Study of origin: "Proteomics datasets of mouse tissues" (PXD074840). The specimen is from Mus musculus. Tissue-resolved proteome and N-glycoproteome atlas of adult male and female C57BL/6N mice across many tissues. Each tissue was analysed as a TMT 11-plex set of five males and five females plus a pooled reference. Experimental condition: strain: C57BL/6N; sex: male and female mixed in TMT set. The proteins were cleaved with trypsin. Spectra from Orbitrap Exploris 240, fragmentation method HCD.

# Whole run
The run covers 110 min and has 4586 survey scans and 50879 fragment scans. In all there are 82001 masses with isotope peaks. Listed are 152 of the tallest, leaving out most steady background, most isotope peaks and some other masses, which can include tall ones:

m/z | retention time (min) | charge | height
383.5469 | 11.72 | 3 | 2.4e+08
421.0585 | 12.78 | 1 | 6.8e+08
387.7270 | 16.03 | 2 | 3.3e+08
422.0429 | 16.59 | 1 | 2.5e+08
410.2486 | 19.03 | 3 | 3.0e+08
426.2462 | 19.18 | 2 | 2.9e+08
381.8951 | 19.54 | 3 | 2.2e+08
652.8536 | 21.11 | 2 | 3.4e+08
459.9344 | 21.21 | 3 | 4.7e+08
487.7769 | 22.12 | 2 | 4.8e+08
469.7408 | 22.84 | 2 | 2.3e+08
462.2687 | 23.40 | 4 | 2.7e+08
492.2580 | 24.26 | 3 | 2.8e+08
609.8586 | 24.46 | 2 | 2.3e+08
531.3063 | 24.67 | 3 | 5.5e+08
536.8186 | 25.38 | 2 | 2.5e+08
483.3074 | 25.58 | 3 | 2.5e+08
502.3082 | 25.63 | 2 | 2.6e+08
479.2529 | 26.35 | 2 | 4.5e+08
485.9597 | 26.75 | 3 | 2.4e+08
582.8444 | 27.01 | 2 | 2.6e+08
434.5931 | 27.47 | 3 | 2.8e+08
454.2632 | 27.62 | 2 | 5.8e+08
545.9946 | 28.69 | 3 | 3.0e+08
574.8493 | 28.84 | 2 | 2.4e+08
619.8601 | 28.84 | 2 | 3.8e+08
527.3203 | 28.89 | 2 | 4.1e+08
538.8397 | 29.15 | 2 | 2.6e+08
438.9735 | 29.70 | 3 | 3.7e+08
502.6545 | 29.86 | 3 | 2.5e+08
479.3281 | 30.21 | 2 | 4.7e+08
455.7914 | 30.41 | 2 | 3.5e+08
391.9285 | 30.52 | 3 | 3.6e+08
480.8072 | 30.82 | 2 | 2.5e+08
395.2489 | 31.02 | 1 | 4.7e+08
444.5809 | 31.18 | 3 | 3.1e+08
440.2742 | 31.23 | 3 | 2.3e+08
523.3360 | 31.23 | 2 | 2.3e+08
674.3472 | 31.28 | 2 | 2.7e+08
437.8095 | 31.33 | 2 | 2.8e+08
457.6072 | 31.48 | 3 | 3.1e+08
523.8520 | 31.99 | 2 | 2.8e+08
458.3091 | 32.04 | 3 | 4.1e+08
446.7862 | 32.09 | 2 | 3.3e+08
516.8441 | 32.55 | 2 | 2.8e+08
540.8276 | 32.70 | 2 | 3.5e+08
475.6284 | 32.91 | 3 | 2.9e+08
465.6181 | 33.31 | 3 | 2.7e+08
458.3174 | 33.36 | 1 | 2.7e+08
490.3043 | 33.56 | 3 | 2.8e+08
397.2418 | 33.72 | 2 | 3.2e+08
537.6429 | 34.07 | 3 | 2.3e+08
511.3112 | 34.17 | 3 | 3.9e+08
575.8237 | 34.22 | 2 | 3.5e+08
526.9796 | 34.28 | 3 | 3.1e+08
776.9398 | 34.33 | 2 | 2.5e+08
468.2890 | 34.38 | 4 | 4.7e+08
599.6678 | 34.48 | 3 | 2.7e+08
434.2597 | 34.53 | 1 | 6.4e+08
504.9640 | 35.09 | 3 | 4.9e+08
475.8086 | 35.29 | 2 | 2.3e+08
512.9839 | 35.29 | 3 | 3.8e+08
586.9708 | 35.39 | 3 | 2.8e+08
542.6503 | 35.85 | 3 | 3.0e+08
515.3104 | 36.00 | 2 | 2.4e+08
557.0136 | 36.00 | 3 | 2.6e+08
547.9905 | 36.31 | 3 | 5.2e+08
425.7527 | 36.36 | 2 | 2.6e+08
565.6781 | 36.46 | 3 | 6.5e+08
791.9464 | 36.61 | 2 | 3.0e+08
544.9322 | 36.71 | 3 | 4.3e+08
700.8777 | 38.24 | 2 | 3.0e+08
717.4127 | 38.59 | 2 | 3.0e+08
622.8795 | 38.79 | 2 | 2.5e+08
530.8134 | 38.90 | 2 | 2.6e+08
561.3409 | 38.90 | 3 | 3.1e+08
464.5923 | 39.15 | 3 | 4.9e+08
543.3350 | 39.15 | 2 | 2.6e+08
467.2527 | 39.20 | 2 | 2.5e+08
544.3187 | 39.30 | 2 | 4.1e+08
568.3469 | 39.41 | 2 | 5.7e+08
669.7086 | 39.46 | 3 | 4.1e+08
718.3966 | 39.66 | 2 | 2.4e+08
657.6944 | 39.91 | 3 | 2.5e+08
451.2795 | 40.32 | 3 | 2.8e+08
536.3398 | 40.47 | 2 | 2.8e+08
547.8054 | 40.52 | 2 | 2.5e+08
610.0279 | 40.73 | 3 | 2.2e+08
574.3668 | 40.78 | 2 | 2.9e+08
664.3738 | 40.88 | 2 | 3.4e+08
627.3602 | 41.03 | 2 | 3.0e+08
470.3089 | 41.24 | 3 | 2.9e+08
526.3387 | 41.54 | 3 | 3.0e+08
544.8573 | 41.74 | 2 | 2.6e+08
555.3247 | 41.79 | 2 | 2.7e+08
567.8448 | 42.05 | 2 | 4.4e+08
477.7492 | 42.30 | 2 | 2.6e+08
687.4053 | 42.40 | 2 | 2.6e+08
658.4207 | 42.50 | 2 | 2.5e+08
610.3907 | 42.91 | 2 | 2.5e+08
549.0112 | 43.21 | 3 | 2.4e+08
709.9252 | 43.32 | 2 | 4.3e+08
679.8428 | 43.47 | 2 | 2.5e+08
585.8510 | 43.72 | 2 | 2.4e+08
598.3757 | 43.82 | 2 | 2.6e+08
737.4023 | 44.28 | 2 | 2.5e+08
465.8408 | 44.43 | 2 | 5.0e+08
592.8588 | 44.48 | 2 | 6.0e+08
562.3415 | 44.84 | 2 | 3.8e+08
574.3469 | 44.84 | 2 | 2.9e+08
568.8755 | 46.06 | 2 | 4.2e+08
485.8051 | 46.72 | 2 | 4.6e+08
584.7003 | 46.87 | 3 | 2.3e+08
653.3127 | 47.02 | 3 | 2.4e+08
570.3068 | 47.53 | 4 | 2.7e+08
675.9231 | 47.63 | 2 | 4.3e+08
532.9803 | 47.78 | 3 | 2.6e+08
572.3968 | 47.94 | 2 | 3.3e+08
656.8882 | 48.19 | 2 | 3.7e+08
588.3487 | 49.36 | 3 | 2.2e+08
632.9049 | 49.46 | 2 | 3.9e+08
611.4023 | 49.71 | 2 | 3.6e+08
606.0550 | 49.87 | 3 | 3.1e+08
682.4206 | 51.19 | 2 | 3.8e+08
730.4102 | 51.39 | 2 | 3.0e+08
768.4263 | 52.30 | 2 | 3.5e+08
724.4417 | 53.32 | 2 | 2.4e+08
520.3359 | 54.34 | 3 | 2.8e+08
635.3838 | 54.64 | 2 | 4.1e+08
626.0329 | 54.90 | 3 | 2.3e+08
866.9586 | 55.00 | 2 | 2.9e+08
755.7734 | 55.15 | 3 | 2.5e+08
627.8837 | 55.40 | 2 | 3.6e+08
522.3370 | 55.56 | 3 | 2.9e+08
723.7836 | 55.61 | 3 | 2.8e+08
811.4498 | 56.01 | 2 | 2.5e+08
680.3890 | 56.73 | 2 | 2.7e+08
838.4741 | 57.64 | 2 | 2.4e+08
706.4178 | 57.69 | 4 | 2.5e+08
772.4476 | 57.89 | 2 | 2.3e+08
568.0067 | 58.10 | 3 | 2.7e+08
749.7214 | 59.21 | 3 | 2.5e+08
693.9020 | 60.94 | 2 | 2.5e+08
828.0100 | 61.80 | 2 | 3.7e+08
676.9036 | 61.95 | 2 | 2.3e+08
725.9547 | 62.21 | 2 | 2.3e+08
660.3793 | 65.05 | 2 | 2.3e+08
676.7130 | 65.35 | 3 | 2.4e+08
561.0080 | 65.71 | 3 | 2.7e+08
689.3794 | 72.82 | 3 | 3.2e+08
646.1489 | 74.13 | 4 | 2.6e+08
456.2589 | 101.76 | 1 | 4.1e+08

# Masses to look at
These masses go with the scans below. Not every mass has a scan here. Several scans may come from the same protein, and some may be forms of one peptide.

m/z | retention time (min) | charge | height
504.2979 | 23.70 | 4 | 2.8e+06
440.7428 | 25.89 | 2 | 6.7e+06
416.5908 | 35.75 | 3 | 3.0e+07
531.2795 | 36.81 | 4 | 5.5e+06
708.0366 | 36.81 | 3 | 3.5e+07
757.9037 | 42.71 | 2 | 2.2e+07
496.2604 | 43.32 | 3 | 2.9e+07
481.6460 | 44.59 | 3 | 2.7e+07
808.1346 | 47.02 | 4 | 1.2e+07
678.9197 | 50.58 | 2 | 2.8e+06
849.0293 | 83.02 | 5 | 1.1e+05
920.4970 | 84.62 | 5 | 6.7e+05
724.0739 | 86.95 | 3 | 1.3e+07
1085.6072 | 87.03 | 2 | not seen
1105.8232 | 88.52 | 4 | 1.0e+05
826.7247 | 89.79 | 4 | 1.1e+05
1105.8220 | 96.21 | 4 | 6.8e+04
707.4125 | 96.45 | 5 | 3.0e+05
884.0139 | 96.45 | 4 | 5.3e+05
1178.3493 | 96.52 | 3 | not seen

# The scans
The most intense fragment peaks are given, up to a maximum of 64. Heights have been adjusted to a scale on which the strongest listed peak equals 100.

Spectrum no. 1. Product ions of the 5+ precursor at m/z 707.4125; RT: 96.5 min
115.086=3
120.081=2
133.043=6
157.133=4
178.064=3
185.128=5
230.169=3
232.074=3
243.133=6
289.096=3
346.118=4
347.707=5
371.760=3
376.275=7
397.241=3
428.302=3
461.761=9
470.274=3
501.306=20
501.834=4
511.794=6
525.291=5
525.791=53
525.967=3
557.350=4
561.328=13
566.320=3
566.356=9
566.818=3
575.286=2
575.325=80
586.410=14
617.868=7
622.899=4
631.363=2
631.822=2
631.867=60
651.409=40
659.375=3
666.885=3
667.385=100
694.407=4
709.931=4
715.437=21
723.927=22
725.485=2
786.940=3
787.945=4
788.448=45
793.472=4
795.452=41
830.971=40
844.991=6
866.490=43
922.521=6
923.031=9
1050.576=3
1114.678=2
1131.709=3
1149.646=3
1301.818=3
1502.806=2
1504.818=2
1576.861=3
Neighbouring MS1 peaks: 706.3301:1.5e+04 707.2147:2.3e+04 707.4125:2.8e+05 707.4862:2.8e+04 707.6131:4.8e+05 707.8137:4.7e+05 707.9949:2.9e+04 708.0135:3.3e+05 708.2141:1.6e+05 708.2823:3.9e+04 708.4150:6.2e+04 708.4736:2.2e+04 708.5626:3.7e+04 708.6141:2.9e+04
Proposed peptide: (+229.16)-VVEHVEQVLAIELLAAC(+57.02)QGIEFLRPLK(+229.16)
Chance of being right: 0.99
Alternatives: none close
Source protein: Histidine ammonia-lyase (Hal, P35492)
Assigned peaks: 120.081: imm(F) | 133.043: imm(C(cam)) | 157.133: LA-CO internal | 185.128: LA internal | 230.169: intact tag | 232.074: AC(+57.02) internal | 243.133: IE internal | 289.096: C(+57.02)Q internal | 346.118: C(+57.02)QG internal | 347.707: b4²⁺ | 371.760: y4²⁺ | 376.275: y1 | 397.241: b5²⁺ | 428.302: b2 | 461.761: b6²⁺ | 501.834: y6²⁺ | 525.791: b7²⁺ | 557.350: b3 | 566.320: b8-H2O²⁺ | 566.356: y7²⁺ | 566.818: b8-H2O²⁺ 13C | 575.325: b8²⁺ | 586.410: y3 | 622.899: y8²⁺ | 631.867: b9²⁺ | 651.409: y9²⁺ | 667.385: b10²⁺ | 694.407: b4 | 715.437: y10²⁺ | 723.927: b11²⁺ | 725.485: y4-NH3 | 786.940: y11-NH3²⁺ | 788.448: b12²⁺ | 793.472: b5 | 795.452: y11²⁺ | 830.971: y12²⁺ | 844.991: b13²⁺ | 866.490: y13²⁺ | 922.521: b6 | 923.031: y14²⁺ | 1050.576: b7 | 1114.678: y7-NH3 | 1131.709: y7 | 1149.646: b8 | 1301.818: y9

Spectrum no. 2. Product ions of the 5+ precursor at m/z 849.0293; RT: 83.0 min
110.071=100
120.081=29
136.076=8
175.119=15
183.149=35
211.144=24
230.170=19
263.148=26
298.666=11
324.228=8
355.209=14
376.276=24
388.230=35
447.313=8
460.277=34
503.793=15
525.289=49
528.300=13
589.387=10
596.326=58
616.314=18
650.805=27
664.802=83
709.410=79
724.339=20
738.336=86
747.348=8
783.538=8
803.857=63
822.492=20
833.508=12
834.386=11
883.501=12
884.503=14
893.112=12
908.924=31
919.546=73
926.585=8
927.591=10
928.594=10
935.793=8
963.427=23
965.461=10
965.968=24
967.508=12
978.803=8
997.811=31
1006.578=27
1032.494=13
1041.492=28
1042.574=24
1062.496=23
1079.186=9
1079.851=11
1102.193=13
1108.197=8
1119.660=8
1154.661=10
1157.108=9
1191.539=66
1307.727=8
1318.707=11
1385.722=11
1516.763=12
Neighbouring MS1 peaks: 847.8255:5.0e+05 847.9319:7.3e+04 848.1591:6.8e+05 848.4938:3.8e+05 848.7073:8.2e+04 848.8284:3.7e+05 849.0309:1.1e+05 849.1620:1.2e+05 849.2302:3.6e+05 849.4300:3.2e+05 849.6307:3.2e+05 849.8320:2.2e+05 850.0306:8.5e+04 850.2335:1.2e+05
Proposed peptide: (+229.16)-GDVDMSEVEHFMPILMEK(+229.16)EEEGMLSPILAHGGVR
Chance of being right: 0.99
Alternatives: none close
Source protein: AP-1 complex subunit mu-1 (Ap1m1, P35585)
Assigned peaks: 110.071: imm(H) | 120.081: imm(F) | 175.119: y1 | 183.149: PI-CO internal | 211.144: PI internal | 230.170: intact tag | 263.148: y5²⁺ | 298.666: y6²⁺ | 324.228: PIL internal | 355.209: y7²⁺ | 388.230: y4 | 460.277: y9²⁺ | 503.793: y10²⁺ | 525.289: y5 | 596.326: y6 | 616.314: b4 | 664.802: b10²⁺ | 709.410: y7 | 738.336: b11²⁺ | 747.348: b5 | 803.857: b12²⁺ | 822.492: y8 | 834.386: b6 | 908.924: b14²⁺ | 919.546: y9 | 935.793: b20³⁺ | 963.427: b7 | 965.461: b15²⁺ | 965.968: b15²⁺ 13C | 978.803: b21³⁺ | 997.811: b22³⁺ | 1006.578: y10 | 1041.492: b23³⁺ | 1062.496: b8 | 1079.186: b24³⁺ | 1108.197: b25³⁺ | 1119.660: y11 | 1191.539: b9 | 1307.727: y13

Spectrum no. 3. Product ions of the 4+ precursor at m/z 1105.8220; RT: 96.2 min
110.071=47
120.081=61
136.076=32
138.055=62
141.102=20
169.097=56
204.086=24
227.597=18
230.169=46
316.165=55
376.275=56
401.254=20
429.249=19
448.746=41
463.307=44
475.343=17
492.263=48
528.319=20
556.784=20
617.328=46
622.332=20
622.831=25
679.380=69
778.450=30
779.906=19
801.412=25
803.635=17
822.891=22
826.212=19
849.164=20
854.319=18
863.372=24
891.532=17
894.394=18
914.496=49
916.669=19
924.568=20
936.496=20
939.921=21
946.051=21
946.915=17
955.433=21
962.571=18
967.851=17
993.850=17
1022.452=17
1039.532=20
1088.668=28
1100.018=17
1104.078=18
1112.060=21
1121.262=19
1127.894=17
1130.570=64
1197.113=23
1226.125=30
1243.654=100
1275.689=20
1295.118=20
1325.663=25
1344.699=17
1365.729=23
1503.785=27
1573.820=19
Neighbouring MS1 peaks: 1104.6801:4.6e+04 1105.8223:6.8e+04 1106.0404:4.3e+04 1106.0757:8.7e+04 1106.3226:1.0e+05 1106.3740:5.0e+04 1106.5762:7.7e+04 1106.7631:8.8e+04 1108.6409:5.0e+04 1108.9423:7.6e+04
Proposed peptide: (+229.16)-LC(+57.02)NPSLSELPAFLVAEGGLNSGFMIAHC(+57.02)TAAALVSESK(+229.16)
Chance of being right: 0.90
Alternatives: none close
Source protein: Histidine ammonia-lyase (Hal, P35492)
Assigned peaks: 110.071: imm(H) | 120.081: imm(F) | 230.169: intact tag | 316.165: PAF internal | 376.275: y1 | 429.249: LPAF internal | 463.307: y2 | 528.319: PAFLV internal | 617.328: b3 | 679.380: y4 | 778.450: y5 | 801.412: b5 | 891.532: y6 | 914.496: b6 | 962.571: y7 | 1112.060: y19²⁺ | 1130.570: b8 | 1197.113: y21²⁺ | 1243.654: b9 | 1325.663: y24²⁺ | 1365.729: y11 | 1573.820: y13

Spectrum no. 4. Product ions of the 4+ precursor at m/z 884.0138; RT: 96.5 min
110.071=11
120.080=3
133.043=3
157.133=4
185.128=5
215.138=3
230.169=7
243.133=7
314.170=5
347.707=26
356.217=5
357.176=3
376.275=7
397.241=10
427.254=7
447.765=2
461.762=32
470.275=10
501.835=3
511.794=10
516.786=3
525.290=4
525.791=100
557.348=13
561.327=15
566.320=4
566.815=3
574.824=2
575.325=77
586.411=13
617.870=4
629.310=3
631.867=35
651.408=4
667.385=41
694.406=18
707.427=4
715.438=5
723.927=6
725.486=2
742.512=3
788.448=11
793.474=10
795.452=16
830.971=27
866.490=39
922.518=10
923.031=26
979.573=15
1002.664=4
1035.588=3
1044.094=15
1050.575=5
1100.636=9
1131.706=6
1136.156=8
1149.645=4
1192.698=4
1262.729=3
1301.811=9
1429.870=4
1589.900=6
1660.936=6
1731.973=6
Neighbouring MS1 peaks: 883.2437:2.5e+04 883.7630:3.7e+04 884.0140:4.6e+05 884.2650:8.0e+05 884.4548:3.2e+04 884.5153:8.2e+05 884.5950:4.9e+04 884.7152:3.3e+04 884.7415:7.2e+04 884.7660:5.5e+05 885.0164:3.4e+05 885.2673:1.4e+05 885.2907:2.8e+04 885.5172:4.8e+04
Same neutral mass as scan 1, in a different charge state and at about the same time. The peaks in common include scan 1's y7, y9, y9²⁺, y10²⁺, y11²⁺, y12²⁺, y13²⁺ and y14²⁺.
Proposed peptide: (+229.16)-VVEHVEQVLAIELLAAC(+57.02)QGIEFLRPLK(+229.16)
Chance of being right: 0.99
Alternatives: none close
Source protein: Histidine ammonia-lyase (Hal, P35492)
Assigned peaks: 110.071: imm(H) | 120.080: imm(F) | 133.043: imm(C(cam)) | 157.133: LA-CO internal | 185.128: LA internal | 215.138: IE-CO internal | 230.169: intact tag | 243.133: IE internal | 314.170: AIE internal | 347.707: b4²⁺ | 356.217: IEL internal | 357.176: VEQ internal | 376.275: y1 | 397.241: b5²⁺ | 427.254: LAIE internal | 461.762: b6²⁺ | 501.835: y6²⁺ | 516.786: b7-H2O²⁺ | 525.791: b7²⁺ | 557.348: b3 | 566.320: b8-H2O²⁺ | 566.815: b8-NH3²⁺ | 575.325: b8²⁺ | 586.411: y3 | 631.867: b9²⁺ | 651.408: y9²⁺ | 667.385: b10²⁺ | 694.406: b4 | 715.438: y10²⁺ | 723.927: b11²⁺ | 725.486: y4-NH3 | 742.512: y4 | 788.448: b12²⁺ | 793.474: b5 | 795.452: y11²⁺ | 830.971: y12²⁺ | 866.490: y13²⁺ | 922.518: b6 | 923.031: y14²⁺ | 979.573: y15²⁺ | 1002.664: y6 | 1035.588: y16-NH3²⁺ | 1044.094: y16²⁺ | 1050.575: b7 | 1100.636: y17²⁺ | 1131.706: y7 | 1136.156: y18²⁺ | 1149.645: b8 | 1192.698: y19²⁺ | 1262.729: b9 | 1301.811: y9 | 1429.870: y10 | 1589.900: y11 | 1660.936: y12 | 1731.973: y13

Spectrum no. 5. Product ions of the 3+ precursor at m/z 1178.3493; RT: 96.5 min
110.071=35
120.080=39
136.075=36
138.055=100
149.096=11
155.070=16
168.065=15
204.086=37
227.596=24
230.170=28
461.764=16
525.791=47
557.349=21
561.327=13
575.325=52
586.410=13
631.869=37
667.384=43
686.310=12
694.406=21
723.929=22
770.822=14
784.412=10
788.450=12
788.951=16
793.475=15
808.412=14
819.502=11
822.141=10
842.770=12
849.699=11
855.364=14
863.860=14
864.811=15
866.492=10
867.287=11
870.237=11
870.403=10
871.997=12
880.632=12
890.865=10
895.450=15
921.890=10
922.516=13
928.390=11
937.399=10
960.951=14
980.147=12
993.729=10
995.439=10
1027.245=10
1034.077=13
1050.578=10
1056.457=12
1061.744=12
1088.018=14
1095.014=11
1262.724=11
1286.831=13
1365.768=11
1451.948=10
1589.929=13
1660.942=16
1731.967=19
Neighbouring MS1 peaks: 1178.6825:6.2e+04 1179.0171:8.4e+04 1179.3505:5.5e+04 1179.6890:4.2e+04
Same neutral mass as scan 4, at another charge and at about the same time. Recurring here: that scan's b9²⁺, b10²⁺, b11²⁺, b12²⁺, y3, y12, y13 and y13²⁺.
Proposed peptide: (+229.16)-VVEHVEQVLAIELLAAC(+57.02)QGIEFLRPLK(+229.16)
Chance of being right: 0.99
Alternatives: none close
Source protein: Histidine ammonia-lyase (Hal, P35492)
Assigned peaks: 110.071: imm(H) | 120.080: imm(F) | 230.170: intact tag | 461.764: b6²⁺ | 525.791: b7²⁺ | 557.349: b3 | 575.325: b8²⁺ | 586.410: y3 | 631.869: b9²⁺ | 667.384: b10²⁺ | 694.406: b4 | 723.929: b11²⁺ | 788.450: b12²⁺ | 788.951: b12²⁺ 13C | 793.475: b5 | 866.492: y13²⁺ | 922.516: b6 | 1050.578: b7 | 1262.724: b9 | 1660.942: y12 | 1731.967: y13

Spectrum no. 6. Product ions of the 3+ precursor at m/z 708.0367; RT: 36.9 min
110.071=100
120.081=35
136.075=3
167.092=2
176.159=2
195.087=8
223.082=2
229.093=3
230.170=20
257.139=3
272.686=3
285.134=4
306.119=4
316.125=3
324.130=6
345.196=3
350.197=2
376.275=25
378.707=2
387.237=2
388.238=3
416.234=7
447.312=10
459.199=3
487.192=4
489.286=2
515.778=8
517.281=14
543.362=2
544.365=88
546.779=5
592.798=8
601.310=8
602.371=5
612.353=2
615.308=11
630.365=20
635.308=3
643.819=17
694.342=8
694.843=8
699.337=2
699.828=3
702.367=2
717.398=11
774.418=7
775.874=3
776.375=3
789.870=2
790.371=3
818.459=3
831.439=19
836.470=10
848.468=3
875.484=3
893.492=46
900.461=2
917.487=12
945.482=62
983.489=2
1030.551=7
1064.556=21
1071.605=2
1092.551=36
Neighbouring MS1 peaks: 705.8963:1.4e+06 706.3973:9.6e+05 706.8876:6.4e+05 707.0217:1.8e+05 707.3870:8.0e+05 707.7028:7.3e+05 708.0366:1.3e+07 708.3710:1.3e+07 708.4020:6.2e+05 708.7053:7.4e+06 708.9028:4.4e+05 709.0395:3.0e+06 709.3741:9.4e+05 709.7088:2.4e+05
Proposed peptide: (+229.16)-GETISGGNFHGEYPAK(+229.16)
Chance of being right: 0.99
Alternatives: none close
Source protein: Histidine ammonia-lyase (Hal, P35492)
Assigned peaks: 110.071: imm(H) | 120.081: imm(F) | 136.075: imm(Y) | 167.092: HG-CO internal | 195.087: HG internal | 229.093: GGN internal | 230.170: intact tag | 257.139: FH-CO internal | 272.686: y3²⁺ | 285.134: FH internal | 306.119: HGE-H2O internal | 316.125: SGGN internal | 324.130: HGE internal | 376.275: y1 | 388.238: a2 | 416.234: b2 | 447.312: y2 | 487.192: HGEY internal | 489.286: a3 | 515.778: y7²⁺ | 517.281: b3 | 544.365: y3 | 602.371: a4 | 612.353: b4-H2O | 615.308: b10²⁺ | 630.365: b4 | 635.308: b11-NH3²⁺ | 643.819: b11²⁺ | 694.843: y11-NH3²⁺ | 699.337: b12-H2O²⁺ | 699.828: b12-NH3²⁺ | 702.367: p-NH3³⁺ | 717.398: b5 | 774.418: b6 | 789.870: b13²⁺ | 790.371: b13²⁺ 13C | 818.459: y5-H2O | 831.439: b7 | 836.470: y5 | 875.484: y6-H2O | 893.492: y6 | 917.487: a8 | 945.482: b8 | 1030.551: y7 | 1064.556: a9 | 1092.551: b9

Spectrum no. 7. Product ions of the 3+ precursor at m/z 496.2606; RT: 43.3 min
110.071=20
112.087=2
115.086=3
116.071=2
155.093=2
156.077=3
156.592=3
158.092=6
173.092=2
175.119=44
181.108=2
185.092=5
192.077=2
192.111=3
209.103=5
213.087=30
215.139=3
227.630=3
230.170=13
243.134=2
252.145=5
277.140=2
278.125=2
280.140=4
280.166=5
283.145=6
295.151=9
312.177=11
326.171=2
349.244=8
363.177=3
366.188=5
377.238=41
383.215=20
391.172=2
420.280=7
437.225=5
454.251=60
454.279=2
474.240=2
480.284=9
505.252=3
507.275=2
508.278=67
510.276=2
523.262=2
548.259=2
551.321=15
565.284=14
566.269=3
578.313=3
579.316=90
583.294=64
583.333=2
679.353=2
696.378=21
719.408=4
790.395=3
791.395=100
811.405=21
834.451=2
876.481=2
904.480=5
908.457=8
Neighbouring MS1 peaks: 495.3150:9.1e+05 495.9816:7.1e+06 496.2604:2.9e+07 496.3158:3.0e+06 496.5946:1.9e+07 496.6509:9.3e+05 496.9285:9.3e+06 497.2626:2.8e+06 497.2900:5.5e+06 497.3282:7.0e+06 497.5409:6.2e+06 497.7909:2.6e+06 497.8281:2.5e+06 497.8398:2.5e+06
Proposed peptide: (+229.16)-FMAPDIEAAHR
Chance of being right: 0.99
Alternatives: none close
Source protein: Histidine ammonia-lyase (Hal, P35492)
Assigned peaks: 110.071: imm(H) | 112.087: imm(R-NH3) | 156.592: y2²⁺ | 158.092: y1-NH3 | 175.119: y1 | 181.108: AH-CO internal | 185.092: PD-CO internal | 192.111: y3²⁺ | 209.103: AH internal | 213.087: PD internal | 215.139: IE-CO internal | 227.630: y4²⁺ | 230.170: intact tag | 243.134: IE internal | 280.140: AAH internal | 283.145: y5-H2O²⁺ | 295.151: y2-NH3 | 312.177: y2 | 326.171: PDI internal | 349.244: a1 | 366.188: y3-NH3 | 377.238: b1 | 383.215: y3 | 437.225: y4-NH3 | 454.251: y4 | 480.284: a2 | 508.278: b2 | 551.321: a3 | 565.284: y5-H2O | 566.269: y5-NH3 | 579.316: b3 | 583.294: y5 | 679.353: y6-NH3 | 696.378: y6 | 791.395: b5 | 811.405: y7 | 876.481: a6 | 904.480: b6 | 908.457: y8

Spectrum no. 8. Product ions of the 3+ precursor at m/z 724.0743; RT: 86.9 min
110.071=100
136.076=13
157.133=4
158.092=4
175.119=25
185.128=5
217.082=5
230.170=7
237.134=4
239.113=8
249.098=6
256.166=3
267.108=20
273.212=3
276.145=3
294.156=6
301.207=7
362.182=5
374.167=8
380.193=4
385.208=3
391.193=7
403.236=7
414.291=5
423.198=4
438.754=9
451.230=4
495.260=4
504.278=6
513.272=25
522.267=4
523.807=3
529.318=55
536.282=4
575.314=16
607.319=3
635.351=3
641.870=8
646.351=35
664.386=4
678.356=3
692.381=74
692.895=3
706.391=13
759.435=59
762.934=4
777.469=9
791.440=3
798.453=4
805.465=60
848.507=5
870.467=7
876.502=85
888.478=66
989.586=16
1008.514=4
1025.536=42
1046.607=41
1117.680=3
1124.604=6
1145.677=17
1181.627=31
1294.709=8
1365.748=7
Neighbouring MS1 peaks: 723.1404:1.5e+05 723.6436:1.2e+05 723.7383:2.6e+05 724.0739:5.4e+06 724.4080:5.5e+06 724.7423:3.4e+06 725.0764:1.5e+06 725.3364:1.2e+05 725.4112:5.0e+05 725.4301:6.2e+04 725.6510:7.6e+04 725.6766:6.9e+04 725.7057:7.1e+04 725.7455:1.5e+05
Proposed peptide: (+229.16)-ALDYLAIGVHELAAISER
Chance of being right: 0.99
Alternatives: none close
Source protein: Histidine ammonia-lyase (Hal, P35492)
Assigned peaks: 110.071: imm(H) | 136.076: imm(Y) | 157.133: LA-CO internal | 158.092: y1-NH3 | 175.119: y1 | 185.128: LA internal | 217.082: SE internal | 230.170: intact tag | 237.134: VH internal | 239.113: HE-CO internal | 249.098: HE-H2O internal | 256.166: LAA internal | 267.108: HE internal | 273.212: a1 | 294.156: GVH internal | 301.207: b1 | 362.182: HEL-H2O internal | 374.167: y3-NH3 | 380.193: HEL internal | 385.208: ELAA internal | 391.193: y3 | 414.291: b2 | 423.198: GVHE internal | 451.230: HELA internal | 504.278: y4 | 513.272: y9²⁺ | 529.318: b3 | 575.314: y5 | 641.870: b10²⁺ | 646.351: y6 | 664.386: a4 | 692.381: b4 | 706.391: b11²⁺ | 759.435: y7 | 762.934: b12²⁺ | 777.469: a5 | 798.453: b13²⁺ | 805.465: b5 | 848.507: a6 | 870.467: y8-H2O | 876.502: b6 | 888.478: y8 | 989.586: b7 | 1008.514: y9-NH3 | 1025.536: y9 | 1046.607: b8 | 1117.680: a9 | 1124.604: y10 | 1145.677: b9 | 1181.627: y11 | 1294.709: y12 | 1365.748: y13

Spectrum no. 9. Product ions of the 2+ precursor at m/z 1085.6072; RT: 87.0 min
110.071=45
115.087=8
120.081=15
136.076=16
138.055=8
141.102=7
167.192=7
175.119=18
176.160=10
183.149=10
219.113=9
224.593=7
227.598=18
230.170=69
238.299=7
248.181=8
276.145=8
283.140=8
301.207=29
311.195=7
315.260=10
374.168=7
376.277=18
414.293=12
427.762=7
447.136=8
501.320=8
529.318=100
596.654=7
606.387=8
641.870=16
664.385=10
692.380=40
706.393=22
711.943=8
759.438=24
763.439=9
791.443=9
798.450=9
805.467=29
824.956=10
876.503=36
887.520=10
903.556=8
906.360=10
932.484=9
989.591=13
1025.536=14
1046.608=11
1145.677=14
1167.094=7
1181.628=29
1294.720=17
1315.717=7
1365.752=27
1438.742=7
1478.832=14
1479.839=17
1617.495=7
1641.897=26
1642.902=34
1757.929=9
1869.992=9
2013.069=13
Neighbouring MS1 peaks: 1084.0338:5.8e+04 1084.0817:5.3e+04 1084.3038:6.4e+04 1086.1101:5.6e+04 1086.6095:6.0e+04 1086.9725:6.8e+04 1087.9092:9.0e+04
Same neutral mass as scan 8, in a different charge state and at about the same time. Shared peaks include scan 8's b11²⁺, b13²⁺, y1, y7, y9, y11, y12 and y13.
Proposed peptide: (+229.16)-ALDYLAIGVHELAAISER
Chance of being right: 0.99
Alternatives: none close
Source protein: Histidine ammonia-lyase (Hal, P35492)
Assigned peaks: 110.071: imm(H) | 136.076: imm(Y) | 175.119: y1 | 230.170: intact tag | 301.207: b1 | 374.168: y3-NH3 | 414.293: b2 | 501.320: a3 | 529.318: b3 | 641.870: b10²⁺ | 664.385: a4 | 692.380: b4 | 706.393: b11²⁺ | 759.438: y7 | 798.450: b13²⁺ | 805.467: b5 | 876.503: b6 | 989.591: b7 | 1025.536: y9 | 1046.608: b8 | 1145.677: b9 | 1181.628: y11 | 1294.720: y12 | 1365.752: y13 | 1478.832: y14 | 1479.839: y14 13C | 1641.897: y15 | 1642.902: y15 13C | 1869.992: y17

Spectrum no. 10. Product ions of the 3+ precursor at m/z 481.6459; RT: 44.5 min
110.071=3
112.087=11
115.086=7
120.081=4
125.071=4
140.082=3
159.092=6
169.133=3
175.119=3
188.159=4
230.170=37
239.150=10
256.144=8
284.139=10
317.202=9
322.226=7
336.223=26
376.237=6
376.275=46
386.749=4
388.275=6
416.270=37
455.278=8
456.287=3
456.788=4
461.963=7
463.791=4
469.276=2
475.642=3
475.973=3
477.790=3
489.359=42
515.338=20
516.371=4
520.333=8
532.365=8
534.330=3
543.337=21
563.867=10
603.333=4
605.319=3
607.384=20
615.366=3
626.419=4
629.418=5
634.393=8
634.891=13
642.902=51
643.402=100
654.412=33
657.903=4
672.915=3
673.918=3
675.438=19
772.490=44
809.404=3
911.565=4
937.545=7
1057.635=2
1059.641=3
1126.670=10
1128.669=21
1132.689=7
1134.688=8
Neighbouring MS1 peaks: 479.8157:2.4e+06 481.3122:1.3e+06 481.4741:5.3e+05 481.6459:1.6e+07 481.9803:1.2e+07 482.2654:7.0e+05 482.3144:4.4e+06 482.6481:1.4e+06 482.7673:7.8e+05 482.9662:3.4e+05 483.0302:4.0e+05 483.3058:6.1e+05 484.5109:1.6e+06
Proposed peptide: (+229.16)-SVVRPWIK(+229.16)
Chance of being right: 0.99
Alternatives: none close
Source protein: Histidine ammonia-lyase (Hal, P35492)
Assigned peaks: 112.087: imm(R-NH3) | 159.092: imm(W) | 230.170: intact tag | 256.144: PW-CO internal | 284.139: PW internal | 317.202: b1 | 336.223: b4²⁺ | 376.237: b5-NH3²⁺ | 376.275: y1 | 386.749: y4²⁺ | 388.275: a2 | 416.270: b2 | 456.287: y5-NH3²⁺ | 469.276: b6-NH3²⁺ | 475.642: p-H2O³⁺ | 475.973: p-NH3³⁺ | 477.790: b6²⁺ | 489.359: y2 | 515.338: b3 | 534.330: b7²⁺ | 563.867: y7²⁺ | 654.412: b4-NH3 | 675.438: y3 | 772.490: y4 | 911.565: y5-NH3 | 937.545: b6-NH3

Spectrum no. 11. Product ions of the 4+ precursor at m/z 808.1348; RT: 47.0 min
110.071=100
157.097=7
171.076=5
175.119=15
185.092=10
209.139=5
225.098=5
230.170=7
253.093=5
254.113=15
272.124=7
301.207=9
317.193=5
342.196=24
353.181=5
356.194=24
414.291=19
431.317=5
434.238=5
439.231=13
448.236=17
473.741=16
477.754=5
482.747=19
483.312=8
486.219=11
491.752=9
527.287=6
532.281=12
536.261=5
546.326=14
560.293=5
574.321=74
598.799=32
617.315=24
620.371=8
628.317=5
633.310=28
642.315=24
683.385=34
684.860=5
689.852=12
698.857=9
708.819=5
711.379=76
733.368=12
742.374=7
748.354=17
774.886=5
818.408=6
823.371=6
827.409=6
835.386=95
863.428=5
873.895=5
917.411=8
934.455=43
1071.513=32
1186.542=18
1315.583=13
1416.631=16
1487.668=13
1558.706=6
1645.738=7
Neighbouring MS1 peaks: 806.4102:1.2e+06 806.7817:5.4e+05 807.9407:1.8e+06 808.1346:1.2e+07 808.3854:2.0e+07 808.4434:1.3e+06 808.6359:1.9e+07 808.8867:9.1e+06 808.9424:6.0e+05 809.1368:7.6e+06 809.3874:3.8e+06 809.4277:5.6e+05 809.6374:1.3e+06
Proposed peptide: (+229.16)-ALC(+57.02)HPSSVDSLSTSAATEDHVSMGGWAAR
Chance of being right: 0.99
Alternatives: none close
Source protein: Histidine ammonia-lyase (Hal, P35492)
Assigned peaks: 110.071: imm(H) | 157.097: PS-CO internal | 175.119: y1 | 185.092: PS internal | 225.098: DH-CO internal | 230.170: intact tag | 253.093: DH internal | 254.113: PSS-H2O internal | 272.124: PSS internal | 301.207: b1 | 317.193: y3 | 356.194: b4²⁺ | 414.291: b2 | 439.231: b6-H2O²⁺ | 448.236: b6²⁺ | 482.747: b7-H2O²⁺ | 486.219: PSSVD internal | 491.752: b7²⁺ | 532.281: b8-H2O²⁺ | 536.261: y10²⁺ | 546.326: a3 | 560.293: y5 | 574.321: b3 | 598.799: b9²⁺ | 617.315: y6 | 633.310: b10-H2O²⁺ | 642.315: b10²⁺ | 683.385: a4 | 689.852: b11-H2O²⁺ | 698.857: b11²⁺ | 708.819: y13²⁺ | 711.379: b4 | 733.368: b12-H2O²⁺ | 742.374: b12²⁺ | 748.354: y7 | 823.371: y16²⁺ | 827.409: b14-H2O²⁺ | 835.386: y8 | 873.895: y17²⁺ | 917.411: y18²⁺ | 934.455: y9 | 1071.513: y10 | 1186.542: y11 | 1315.583: y12 | 1416.631: y13 | 1487.668: y14 | 1558.706: y15 | 1645.738: y16

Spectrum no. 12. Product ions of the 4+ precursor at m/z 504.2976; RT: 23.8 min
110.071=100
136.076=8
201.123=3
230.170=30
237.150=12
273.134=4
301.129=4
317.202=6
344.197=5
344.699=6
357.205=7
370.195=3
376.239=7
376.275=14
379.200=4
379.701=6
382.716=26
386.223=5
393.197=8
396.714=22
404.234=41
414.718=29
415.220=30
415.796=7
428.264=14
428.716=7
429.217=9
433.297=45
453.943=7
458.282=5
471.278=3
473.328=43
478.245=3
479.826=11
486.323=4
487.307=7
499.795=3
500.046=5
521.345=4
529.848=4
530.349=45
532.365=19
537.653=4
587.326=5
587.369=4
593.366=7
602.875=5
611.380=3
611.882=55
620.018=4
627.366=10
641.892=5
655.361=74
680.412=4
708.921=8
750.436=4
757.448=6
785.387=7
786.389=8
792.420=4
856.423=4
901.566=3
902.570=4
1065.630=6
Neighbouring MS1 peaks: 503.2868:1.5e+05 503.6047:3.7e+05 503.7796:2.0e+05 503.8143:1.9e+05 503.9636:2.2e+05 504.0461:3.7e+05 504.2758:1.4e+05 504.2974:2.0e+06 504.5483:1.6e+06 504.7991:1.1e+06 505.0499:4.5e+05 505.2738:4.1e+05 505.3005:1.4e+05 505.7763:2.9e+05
Proposed peptide: (+229.16)-SSPPGHYTQK(+229.16)PK(+229.16)
Chance of being right: 0.99
Alternatives: none close
Source protein: OCIA domain-containing protein 1 (Ociad1, Q9CRD0)
Assigned peaks: 110.071: imm(H) | 136.076: imm(Y) | 230.170: intact tag | 273.134: HY-CO internal | 301.129: HY internal | 317.202: b1 | 376.239: a2 | 376.275: y1 | 386.223: b2-H2O | 396.714: b6²⁺ | 404.234: b2 | 415.796: y3²⁺ | 453.943: y7³⁺ | 473.328: y2 | 478.245: b7²⁺ | 479.826: y4²⁺ | 486.323: QK(+229.16) internal | 499.795: p-H2O⁴⁺ | 500.046: p-NH3⁴⁺ | 521.345: y5-H2O²⁺ | 530.349: y5²⁺ | 537.653: y10³⁺ | 587.369: TQK(+229.16) internal | 602.875: y6-H2O²⁺ | 611.882: y6²⁺ | 627.366: a5 | 655.361: b5 | 680.412: y7²⁺ | 708.921: y8²⁺ | 750.436: YTQK(+229.16) internal | 757.448: y9²⁺ | 792.420: b6

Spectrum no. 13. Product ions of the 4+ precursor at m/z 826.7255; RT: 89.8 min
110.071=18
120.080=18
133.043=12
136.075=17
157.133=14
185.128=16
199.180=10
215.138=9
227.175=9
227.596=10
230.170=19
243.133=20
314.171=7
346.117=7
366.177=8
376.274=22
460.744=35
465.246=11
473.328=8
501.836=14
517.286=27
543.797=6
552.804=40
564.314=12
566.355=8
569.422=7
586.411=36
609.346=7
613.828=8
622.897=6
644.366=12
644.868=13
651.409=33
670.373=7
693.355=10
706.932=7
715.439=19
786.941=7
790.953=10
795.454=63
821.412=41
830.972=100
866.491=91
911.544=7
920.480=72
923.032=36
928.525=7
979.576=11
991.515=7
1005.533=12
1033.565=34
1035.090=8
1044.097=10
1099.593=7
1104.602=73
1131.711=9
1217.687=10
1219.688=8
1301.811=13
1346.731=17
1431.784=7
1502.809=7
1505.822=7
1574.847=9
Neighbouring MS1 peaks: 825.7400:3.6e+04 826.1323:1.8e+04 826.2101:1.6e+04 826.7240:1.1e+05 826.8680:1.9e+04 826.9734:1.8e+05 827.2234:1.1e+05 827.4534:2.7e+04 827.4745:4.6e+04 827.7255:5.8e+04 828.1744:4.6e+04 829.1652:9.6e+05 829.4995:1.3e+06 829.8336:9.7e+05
Compared with scan 5, the neutral mass is about 229.15 Da lighter. Recurring here: that scan's y3 and y13²⁺. Shifted by that mass, divided by the ion's charge: that scan's b4 to 465.246, b5 to 564.314, b6 to 693.355, b7 to 821.412, b8²⁺ to 460.744.
Proposed peptide: VVEHVEQVLAIELLAAC(+57.02)QGIEFLRPLK(+229.16)
Chance of being right: 0.99
Alternatives: none close
Source protein: Histidine ammonia-lyase (Hal, P35492)
Assigned peaks: 110.071: imm(H) | 120.080: imm(F) | 133.043: imm(C(cam)) | 157.133: LA-CO internal | 185.128: LA internal | 199.180: LL-CO internal | 215.138: IE-CO internal | 227.175: LL internal | 230.170: intact tag | 243.133: IE internal | 314.171: AIE internal | 346.117: C(+57.02)QG internal | 366.177: VEH internal | 376.274: y1 | 460.744: b8²⁺ | 465.246: b4 | 501.836: y6²⁺ | 517.286: b9²⁺ | 543.797: b10-H2O²⁺ | 552.804: b10²⁺ | 564.314: b5 | 566.355: y7²⁺ | 586.411: y3 | 609.346: b11²⁺ | 622.897: y8²⁺ | 651.409: y9²⁺ | 693.355: b6 | 715.439: y10²⁺ | 795.454: y11²⁺ | 821.412: b7 | 830.972: y12²⁺ | 866.491: y13²⁺ | 920.480: b8 | 923.032: y14²⁺ | 979.576: y15²⁺ | 1033.565: b9 | 1035.090: y16-H2O²⁺ | 1044.097: y16²⁺ | 1104.602: b10 | 1131.711: y7 | 1217.687: b11 | 1301.811: y9 | 1346.731: b12

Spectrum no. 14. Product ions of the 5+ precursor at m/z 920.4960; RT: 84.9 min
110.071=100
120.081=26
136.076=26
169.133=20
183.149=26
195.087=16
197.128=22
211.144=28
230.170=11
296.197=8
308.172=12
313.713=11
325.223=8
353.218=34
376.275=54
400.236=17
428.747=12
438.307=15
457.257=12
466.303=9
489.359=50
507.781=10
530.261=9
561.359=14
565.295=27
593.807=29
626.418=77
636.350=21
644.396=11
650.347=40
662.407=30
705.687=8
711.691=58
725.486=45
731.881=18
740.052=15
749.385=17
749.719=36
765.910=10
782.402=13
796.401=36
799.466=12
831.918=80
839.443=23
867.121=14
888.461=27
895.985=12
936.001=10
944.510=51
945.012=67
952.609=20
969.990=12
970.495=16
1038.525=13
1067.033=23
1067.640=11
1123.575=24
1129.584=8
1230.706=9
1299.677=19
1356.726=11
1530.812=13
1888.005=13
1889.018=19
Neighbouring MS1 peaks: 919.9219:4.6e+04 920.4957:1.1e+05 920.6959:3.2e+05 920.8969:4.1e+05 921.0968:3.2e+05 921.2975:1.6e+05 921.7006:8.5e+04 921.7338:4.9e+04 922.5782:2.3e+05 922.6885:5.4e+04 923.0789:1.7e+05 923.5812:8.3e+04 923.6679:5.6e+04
Proposed peptide: no confident match

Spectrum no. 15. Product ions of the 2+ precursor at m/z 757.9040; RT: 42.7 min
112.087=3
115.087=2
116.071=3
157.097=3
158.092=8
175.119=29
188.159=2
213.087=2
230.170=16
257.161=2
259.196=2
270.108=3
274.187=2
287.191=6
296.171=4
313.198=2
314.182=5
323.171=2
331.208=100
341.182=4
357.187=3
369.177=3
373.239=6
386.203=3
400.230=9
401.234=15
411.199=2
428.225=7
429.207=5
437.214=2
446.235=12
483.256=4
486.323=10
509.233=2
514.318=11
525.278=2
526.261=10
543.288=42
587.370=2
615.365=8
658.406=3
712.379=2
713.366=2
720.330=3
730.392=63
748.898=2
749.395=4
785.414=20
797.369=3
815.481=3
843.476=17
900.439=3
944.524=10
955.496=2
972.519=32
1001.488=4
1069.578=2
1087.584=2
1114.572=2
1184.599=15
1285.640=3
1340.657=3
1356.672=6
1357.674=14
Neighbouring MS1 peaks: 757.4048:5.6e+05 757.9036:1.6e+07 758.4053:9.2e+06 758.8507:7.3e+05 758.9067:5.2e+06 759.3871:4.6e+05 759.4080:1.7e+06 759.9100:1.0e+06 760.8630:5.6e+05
Proposed peptide: not identified

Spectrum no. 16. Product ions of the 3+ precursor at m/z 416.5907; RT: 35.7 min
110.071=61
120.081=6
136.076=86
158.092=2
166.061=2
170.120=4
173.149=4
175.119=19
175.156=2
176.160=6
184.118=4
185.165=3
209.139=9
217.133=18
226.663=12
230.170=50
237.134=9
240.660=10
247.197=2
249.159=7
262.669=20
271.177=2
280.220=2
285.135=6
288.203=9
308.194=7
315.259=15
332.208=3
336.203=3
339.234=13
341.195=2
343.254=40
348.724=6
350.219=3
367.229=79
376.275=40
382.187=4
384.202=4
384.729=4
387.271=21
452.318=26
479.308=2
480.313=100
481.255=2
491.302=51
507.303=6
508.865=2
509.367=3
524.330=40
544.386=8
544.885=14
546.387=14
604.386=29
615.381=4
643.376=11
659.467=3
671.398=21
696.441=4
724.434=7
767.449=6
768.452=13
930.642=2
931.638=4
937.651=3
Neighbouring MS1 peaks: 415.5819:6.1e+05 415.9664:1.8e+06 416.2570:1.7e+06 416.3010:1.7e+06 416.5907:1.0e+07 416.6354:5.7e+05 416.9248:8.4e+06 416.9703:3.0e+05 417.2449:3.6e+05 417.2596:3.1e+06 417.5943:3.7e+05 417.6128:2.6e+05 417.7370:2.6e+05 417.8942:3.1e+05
Proposed peptide: (+229.16)-LHPFHVIR
Chance of being right: 0.99
Alternatives: none close
Source protein: Large ribosomal subunit protein uL16 (Rpl10, Q6ZWV3) (or a close relative)
Assigned peaks: 110.071: imm(H) | 120.081: imm(F) | 158.092: y1-NH3 | 175.119: y1 | 209.139: HV-CO internal | 230.170: intact tag | 237.134: HV internal | 240.660: b2²⁺ | 262.669: y4²⁺ | 271.177: y2-NH3 | 285.135: FH internal | 288.203: y2 | 315.259: a1 | 336.203: y5²⁺ | 343.254: b1 | 350.219: HVI internal | 382.187: HPF internal | 384.202: FHV internal | 384.729: y6²⁺ | 387.271: y3 | 452.318: a2 | 480.313: b2 | 481.255: PFHV internal | 507.303: y4-NH3 | 524.330: y4 | 671.398: y5 | 696.441: a4 | 724.434: b4 | 768.452: y6

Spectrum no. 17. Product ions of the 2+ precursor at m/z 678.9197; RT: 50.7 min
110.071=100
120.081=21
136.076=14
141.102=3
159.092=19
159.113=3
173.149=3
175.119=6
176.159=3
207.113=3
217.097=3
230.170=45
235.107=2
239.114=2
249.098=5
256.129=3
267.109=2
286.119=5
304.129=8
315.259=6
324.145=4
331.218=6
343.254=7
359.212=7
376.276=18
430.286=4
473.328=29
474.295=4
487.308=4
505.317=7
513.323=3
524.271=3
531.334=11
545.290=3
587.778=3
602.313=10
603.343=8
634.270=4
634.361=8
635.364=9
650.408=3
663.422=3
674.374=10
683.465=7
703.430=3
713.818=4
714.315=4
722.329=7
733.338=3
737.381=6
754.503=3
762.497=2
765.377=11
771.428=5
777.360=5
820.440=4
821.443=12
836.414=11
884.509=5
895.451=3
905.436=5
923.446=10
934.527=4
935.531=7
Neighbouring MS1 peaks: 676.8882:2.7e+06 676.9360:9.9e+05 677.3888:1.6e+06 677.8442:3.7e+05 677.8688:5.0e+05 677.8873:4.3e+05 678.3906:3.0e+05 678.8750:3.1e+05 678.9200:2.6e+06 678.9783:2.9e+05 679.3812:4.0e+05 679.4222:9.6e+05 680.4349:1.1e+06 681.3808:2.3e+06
Proposed peptide: (+229.16)-IMEAPIPK(+229.16)
Chance of being right: 0.99
Alternatives: none close
Source protein: High mobility group nucleosome-binding domain-containing protein 5 (Hmgn5, Q9JL35)
Assigned peaks: 230.170: intact tag | 315.259: a1 | 343.254: b1 | 376.276: y1 | 473.328: y2 | 474.295: b2 | 603.343: b3 | 674.374: b4 | 683.465: y4 | 754.503: y5 | 771.428: b5 | 884.509: b6

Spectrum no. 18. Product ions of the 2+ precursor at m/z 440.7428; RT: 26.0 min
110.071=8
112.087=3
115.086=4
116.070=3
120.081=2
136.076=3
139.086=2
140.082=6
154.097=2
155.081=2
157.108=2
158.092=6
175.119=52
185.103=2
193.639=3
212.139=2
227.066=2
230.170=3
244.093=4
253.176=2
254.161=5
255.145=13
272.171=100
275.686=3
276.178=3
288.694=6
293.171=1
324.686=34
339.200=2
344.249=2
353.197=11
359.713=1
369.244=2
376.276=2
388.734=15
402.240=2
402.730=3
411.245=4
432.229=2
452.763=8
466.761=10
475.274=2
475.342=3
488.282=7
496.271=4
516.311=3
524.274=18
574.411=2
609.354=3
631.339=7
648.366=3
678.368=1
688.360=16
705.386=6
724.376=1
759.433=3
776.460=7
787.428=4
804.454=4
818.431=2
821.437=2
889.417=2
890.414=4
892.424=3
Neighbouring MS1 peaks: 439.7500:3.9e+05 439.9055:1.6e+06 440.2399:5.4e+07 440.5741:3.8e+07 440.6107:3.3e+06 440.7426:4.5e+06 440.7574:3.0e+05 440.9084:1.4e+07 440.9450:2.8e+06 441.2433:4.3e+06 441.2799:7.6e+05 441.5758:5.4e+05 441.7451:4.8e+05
Proposed peptide: not identified

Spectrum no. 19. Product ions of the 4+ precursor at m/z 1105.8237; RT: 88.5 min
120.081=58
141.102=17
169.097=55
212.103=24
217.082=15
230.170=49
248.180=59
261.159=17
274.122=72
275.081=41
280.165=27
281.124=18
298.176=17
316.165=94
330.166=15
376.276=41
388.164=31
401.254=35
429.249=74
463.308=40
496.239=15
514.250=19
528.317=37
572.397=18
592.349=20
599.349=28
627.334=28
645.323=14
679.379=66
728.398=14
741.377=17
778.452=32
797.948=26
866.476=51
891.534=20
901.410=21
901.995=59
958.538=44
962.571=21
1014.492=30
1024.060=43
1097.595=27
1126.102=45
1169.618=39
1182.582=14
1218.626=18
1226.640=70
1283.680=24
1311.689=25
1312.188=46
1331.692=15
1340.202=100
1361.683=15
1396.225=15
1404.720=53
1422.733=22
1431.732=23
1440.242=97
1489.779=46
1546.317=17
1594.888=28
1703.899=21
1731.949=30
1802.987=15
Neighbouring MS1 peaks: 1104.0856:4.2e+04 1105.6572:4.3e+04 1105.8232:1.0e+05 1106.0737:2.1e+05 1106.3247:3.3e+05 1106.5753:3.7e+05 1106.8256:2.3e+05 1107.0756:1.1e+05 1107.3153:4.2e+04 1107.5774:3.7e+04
The same precursor as scan 3, but 8 min earlier. Shared peaks include scan 3's y1, y2, y4, y5, y6 and y7.
Proposed peptide: (+229.16)-LC(+57.02)NPSLSELPAFLVAEGGLNSGFMIAHC(+57.02)TAAALVSESK(+229.16)
Chance of being right: 0.90
Alternatives: none close
Source protein: Histidine ammonia-lyase (Hal, P35492)
Assigned peaks: 120.081: imm(F) | 230.170: intact tag | 280.165: PSL-H2O internal | 298.176: PSL internal | 316.165: PAF internal | 330.166: LSE internal | 376.276: y1 | 429.249: LPAF internal | 463.308: y2 | 514.250: PSLSE internal | 528.317: PAFLV internal | 592.349: y3 | 627.334: PSLSEL internal | 679.379: y4 | 778.452: y5 | 891.534: y6 | 962.571: y7 | 1226.640: b9-NH3 | 1422.733: y26-H2O²⁺ | 1431.732: y26²⁺

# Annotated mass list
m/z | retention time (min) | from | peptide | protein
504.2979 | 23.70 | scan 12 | (+229.16)-SSPPGHYTQK(+229.16)PK(+229.16) | Ociad1
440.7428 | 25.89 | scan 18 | not assigned | -
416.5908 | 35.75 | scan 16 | (+229.16)-LHPFHVIR | Rpl10 (or a close relative)
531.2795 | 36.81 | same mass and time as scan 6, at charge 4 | (+229.16)-GETISGGNFHGEYPAK(+229.16) | Hal
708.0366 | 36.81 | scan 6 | (+229.16)-GETISGGNFHGEYPAK(+229.16) | Hal
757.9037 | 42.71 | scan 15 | not assigned | -
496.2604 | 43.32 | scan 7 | (+229.16)-FMAPDIEAAHR | Hal
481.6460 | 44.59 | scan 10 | (+229.16)-SVVRPWIK(+229.16) | Hal
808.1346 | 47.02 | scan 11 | (+229.16)-ALC(+57.02)HPSSVDSLSTSAATEDHVSMGGWAAR | Hal
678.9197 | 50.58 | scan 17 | (+229.16)-IMEAPIPK(+229.16) | Hmgn5
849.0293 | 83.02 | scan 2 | (+229.16)-GDVDMSEVEHFMPILMEK(+229.16)EEEGMLSPILAHGGVR | Ap1m1
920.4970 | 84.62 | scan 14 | not assigned | -
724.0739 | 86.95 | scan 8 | (+229.16)-ALDYLAIGVHELAAISER | Hal
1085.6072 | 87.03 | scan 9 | (+229.16)-ALDYLAIGVHELAAISER | Hal
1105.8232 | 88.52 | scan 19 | (+229.16)-LC(+57.02)NPSLSELPAFLVAEGGLNSGFMIAHC(+57.02)TAAALVSESK(+229.16) | Hal
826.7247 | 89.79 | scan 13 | VVEHVEQVLAIELLAAC(+57.02)QGIEFLRPLK(+229.16) | Hal
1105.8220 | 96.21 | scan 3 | (+229.16)-LC(+57.02)NPSLSELPAFLVAEGGLNSGFMIAHC(+57.02)TAAALVSESK(+229.16) | Hal
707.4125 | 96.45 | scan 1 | (+229.16)-VVEHVEQVLAIELLAAC(+57.02)QGIEFLRPLK(+229.16) | Hal
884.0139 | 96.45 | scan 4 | (+229.16)-VVEHVEQVLAIELLAAC(+57.02)QGIEFLRPLK(+229.16) | Hal
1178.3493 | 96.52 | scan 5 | (+229.16)-VVEHVEQVLAIELLAAC(+57.02)QGIEFLRPLK(+229.16) | Hal

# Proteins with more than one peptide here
- Scans 1, 3, 4, 5, 6, 7, 8, 9, 10, 11, 13 and 19: 7 peptides of Histidine ammonia-lyase (Hal, P35492). These scans cover residues 436-469, 474-540, 545-571, 585-592 and 595-605 of its 657 residues.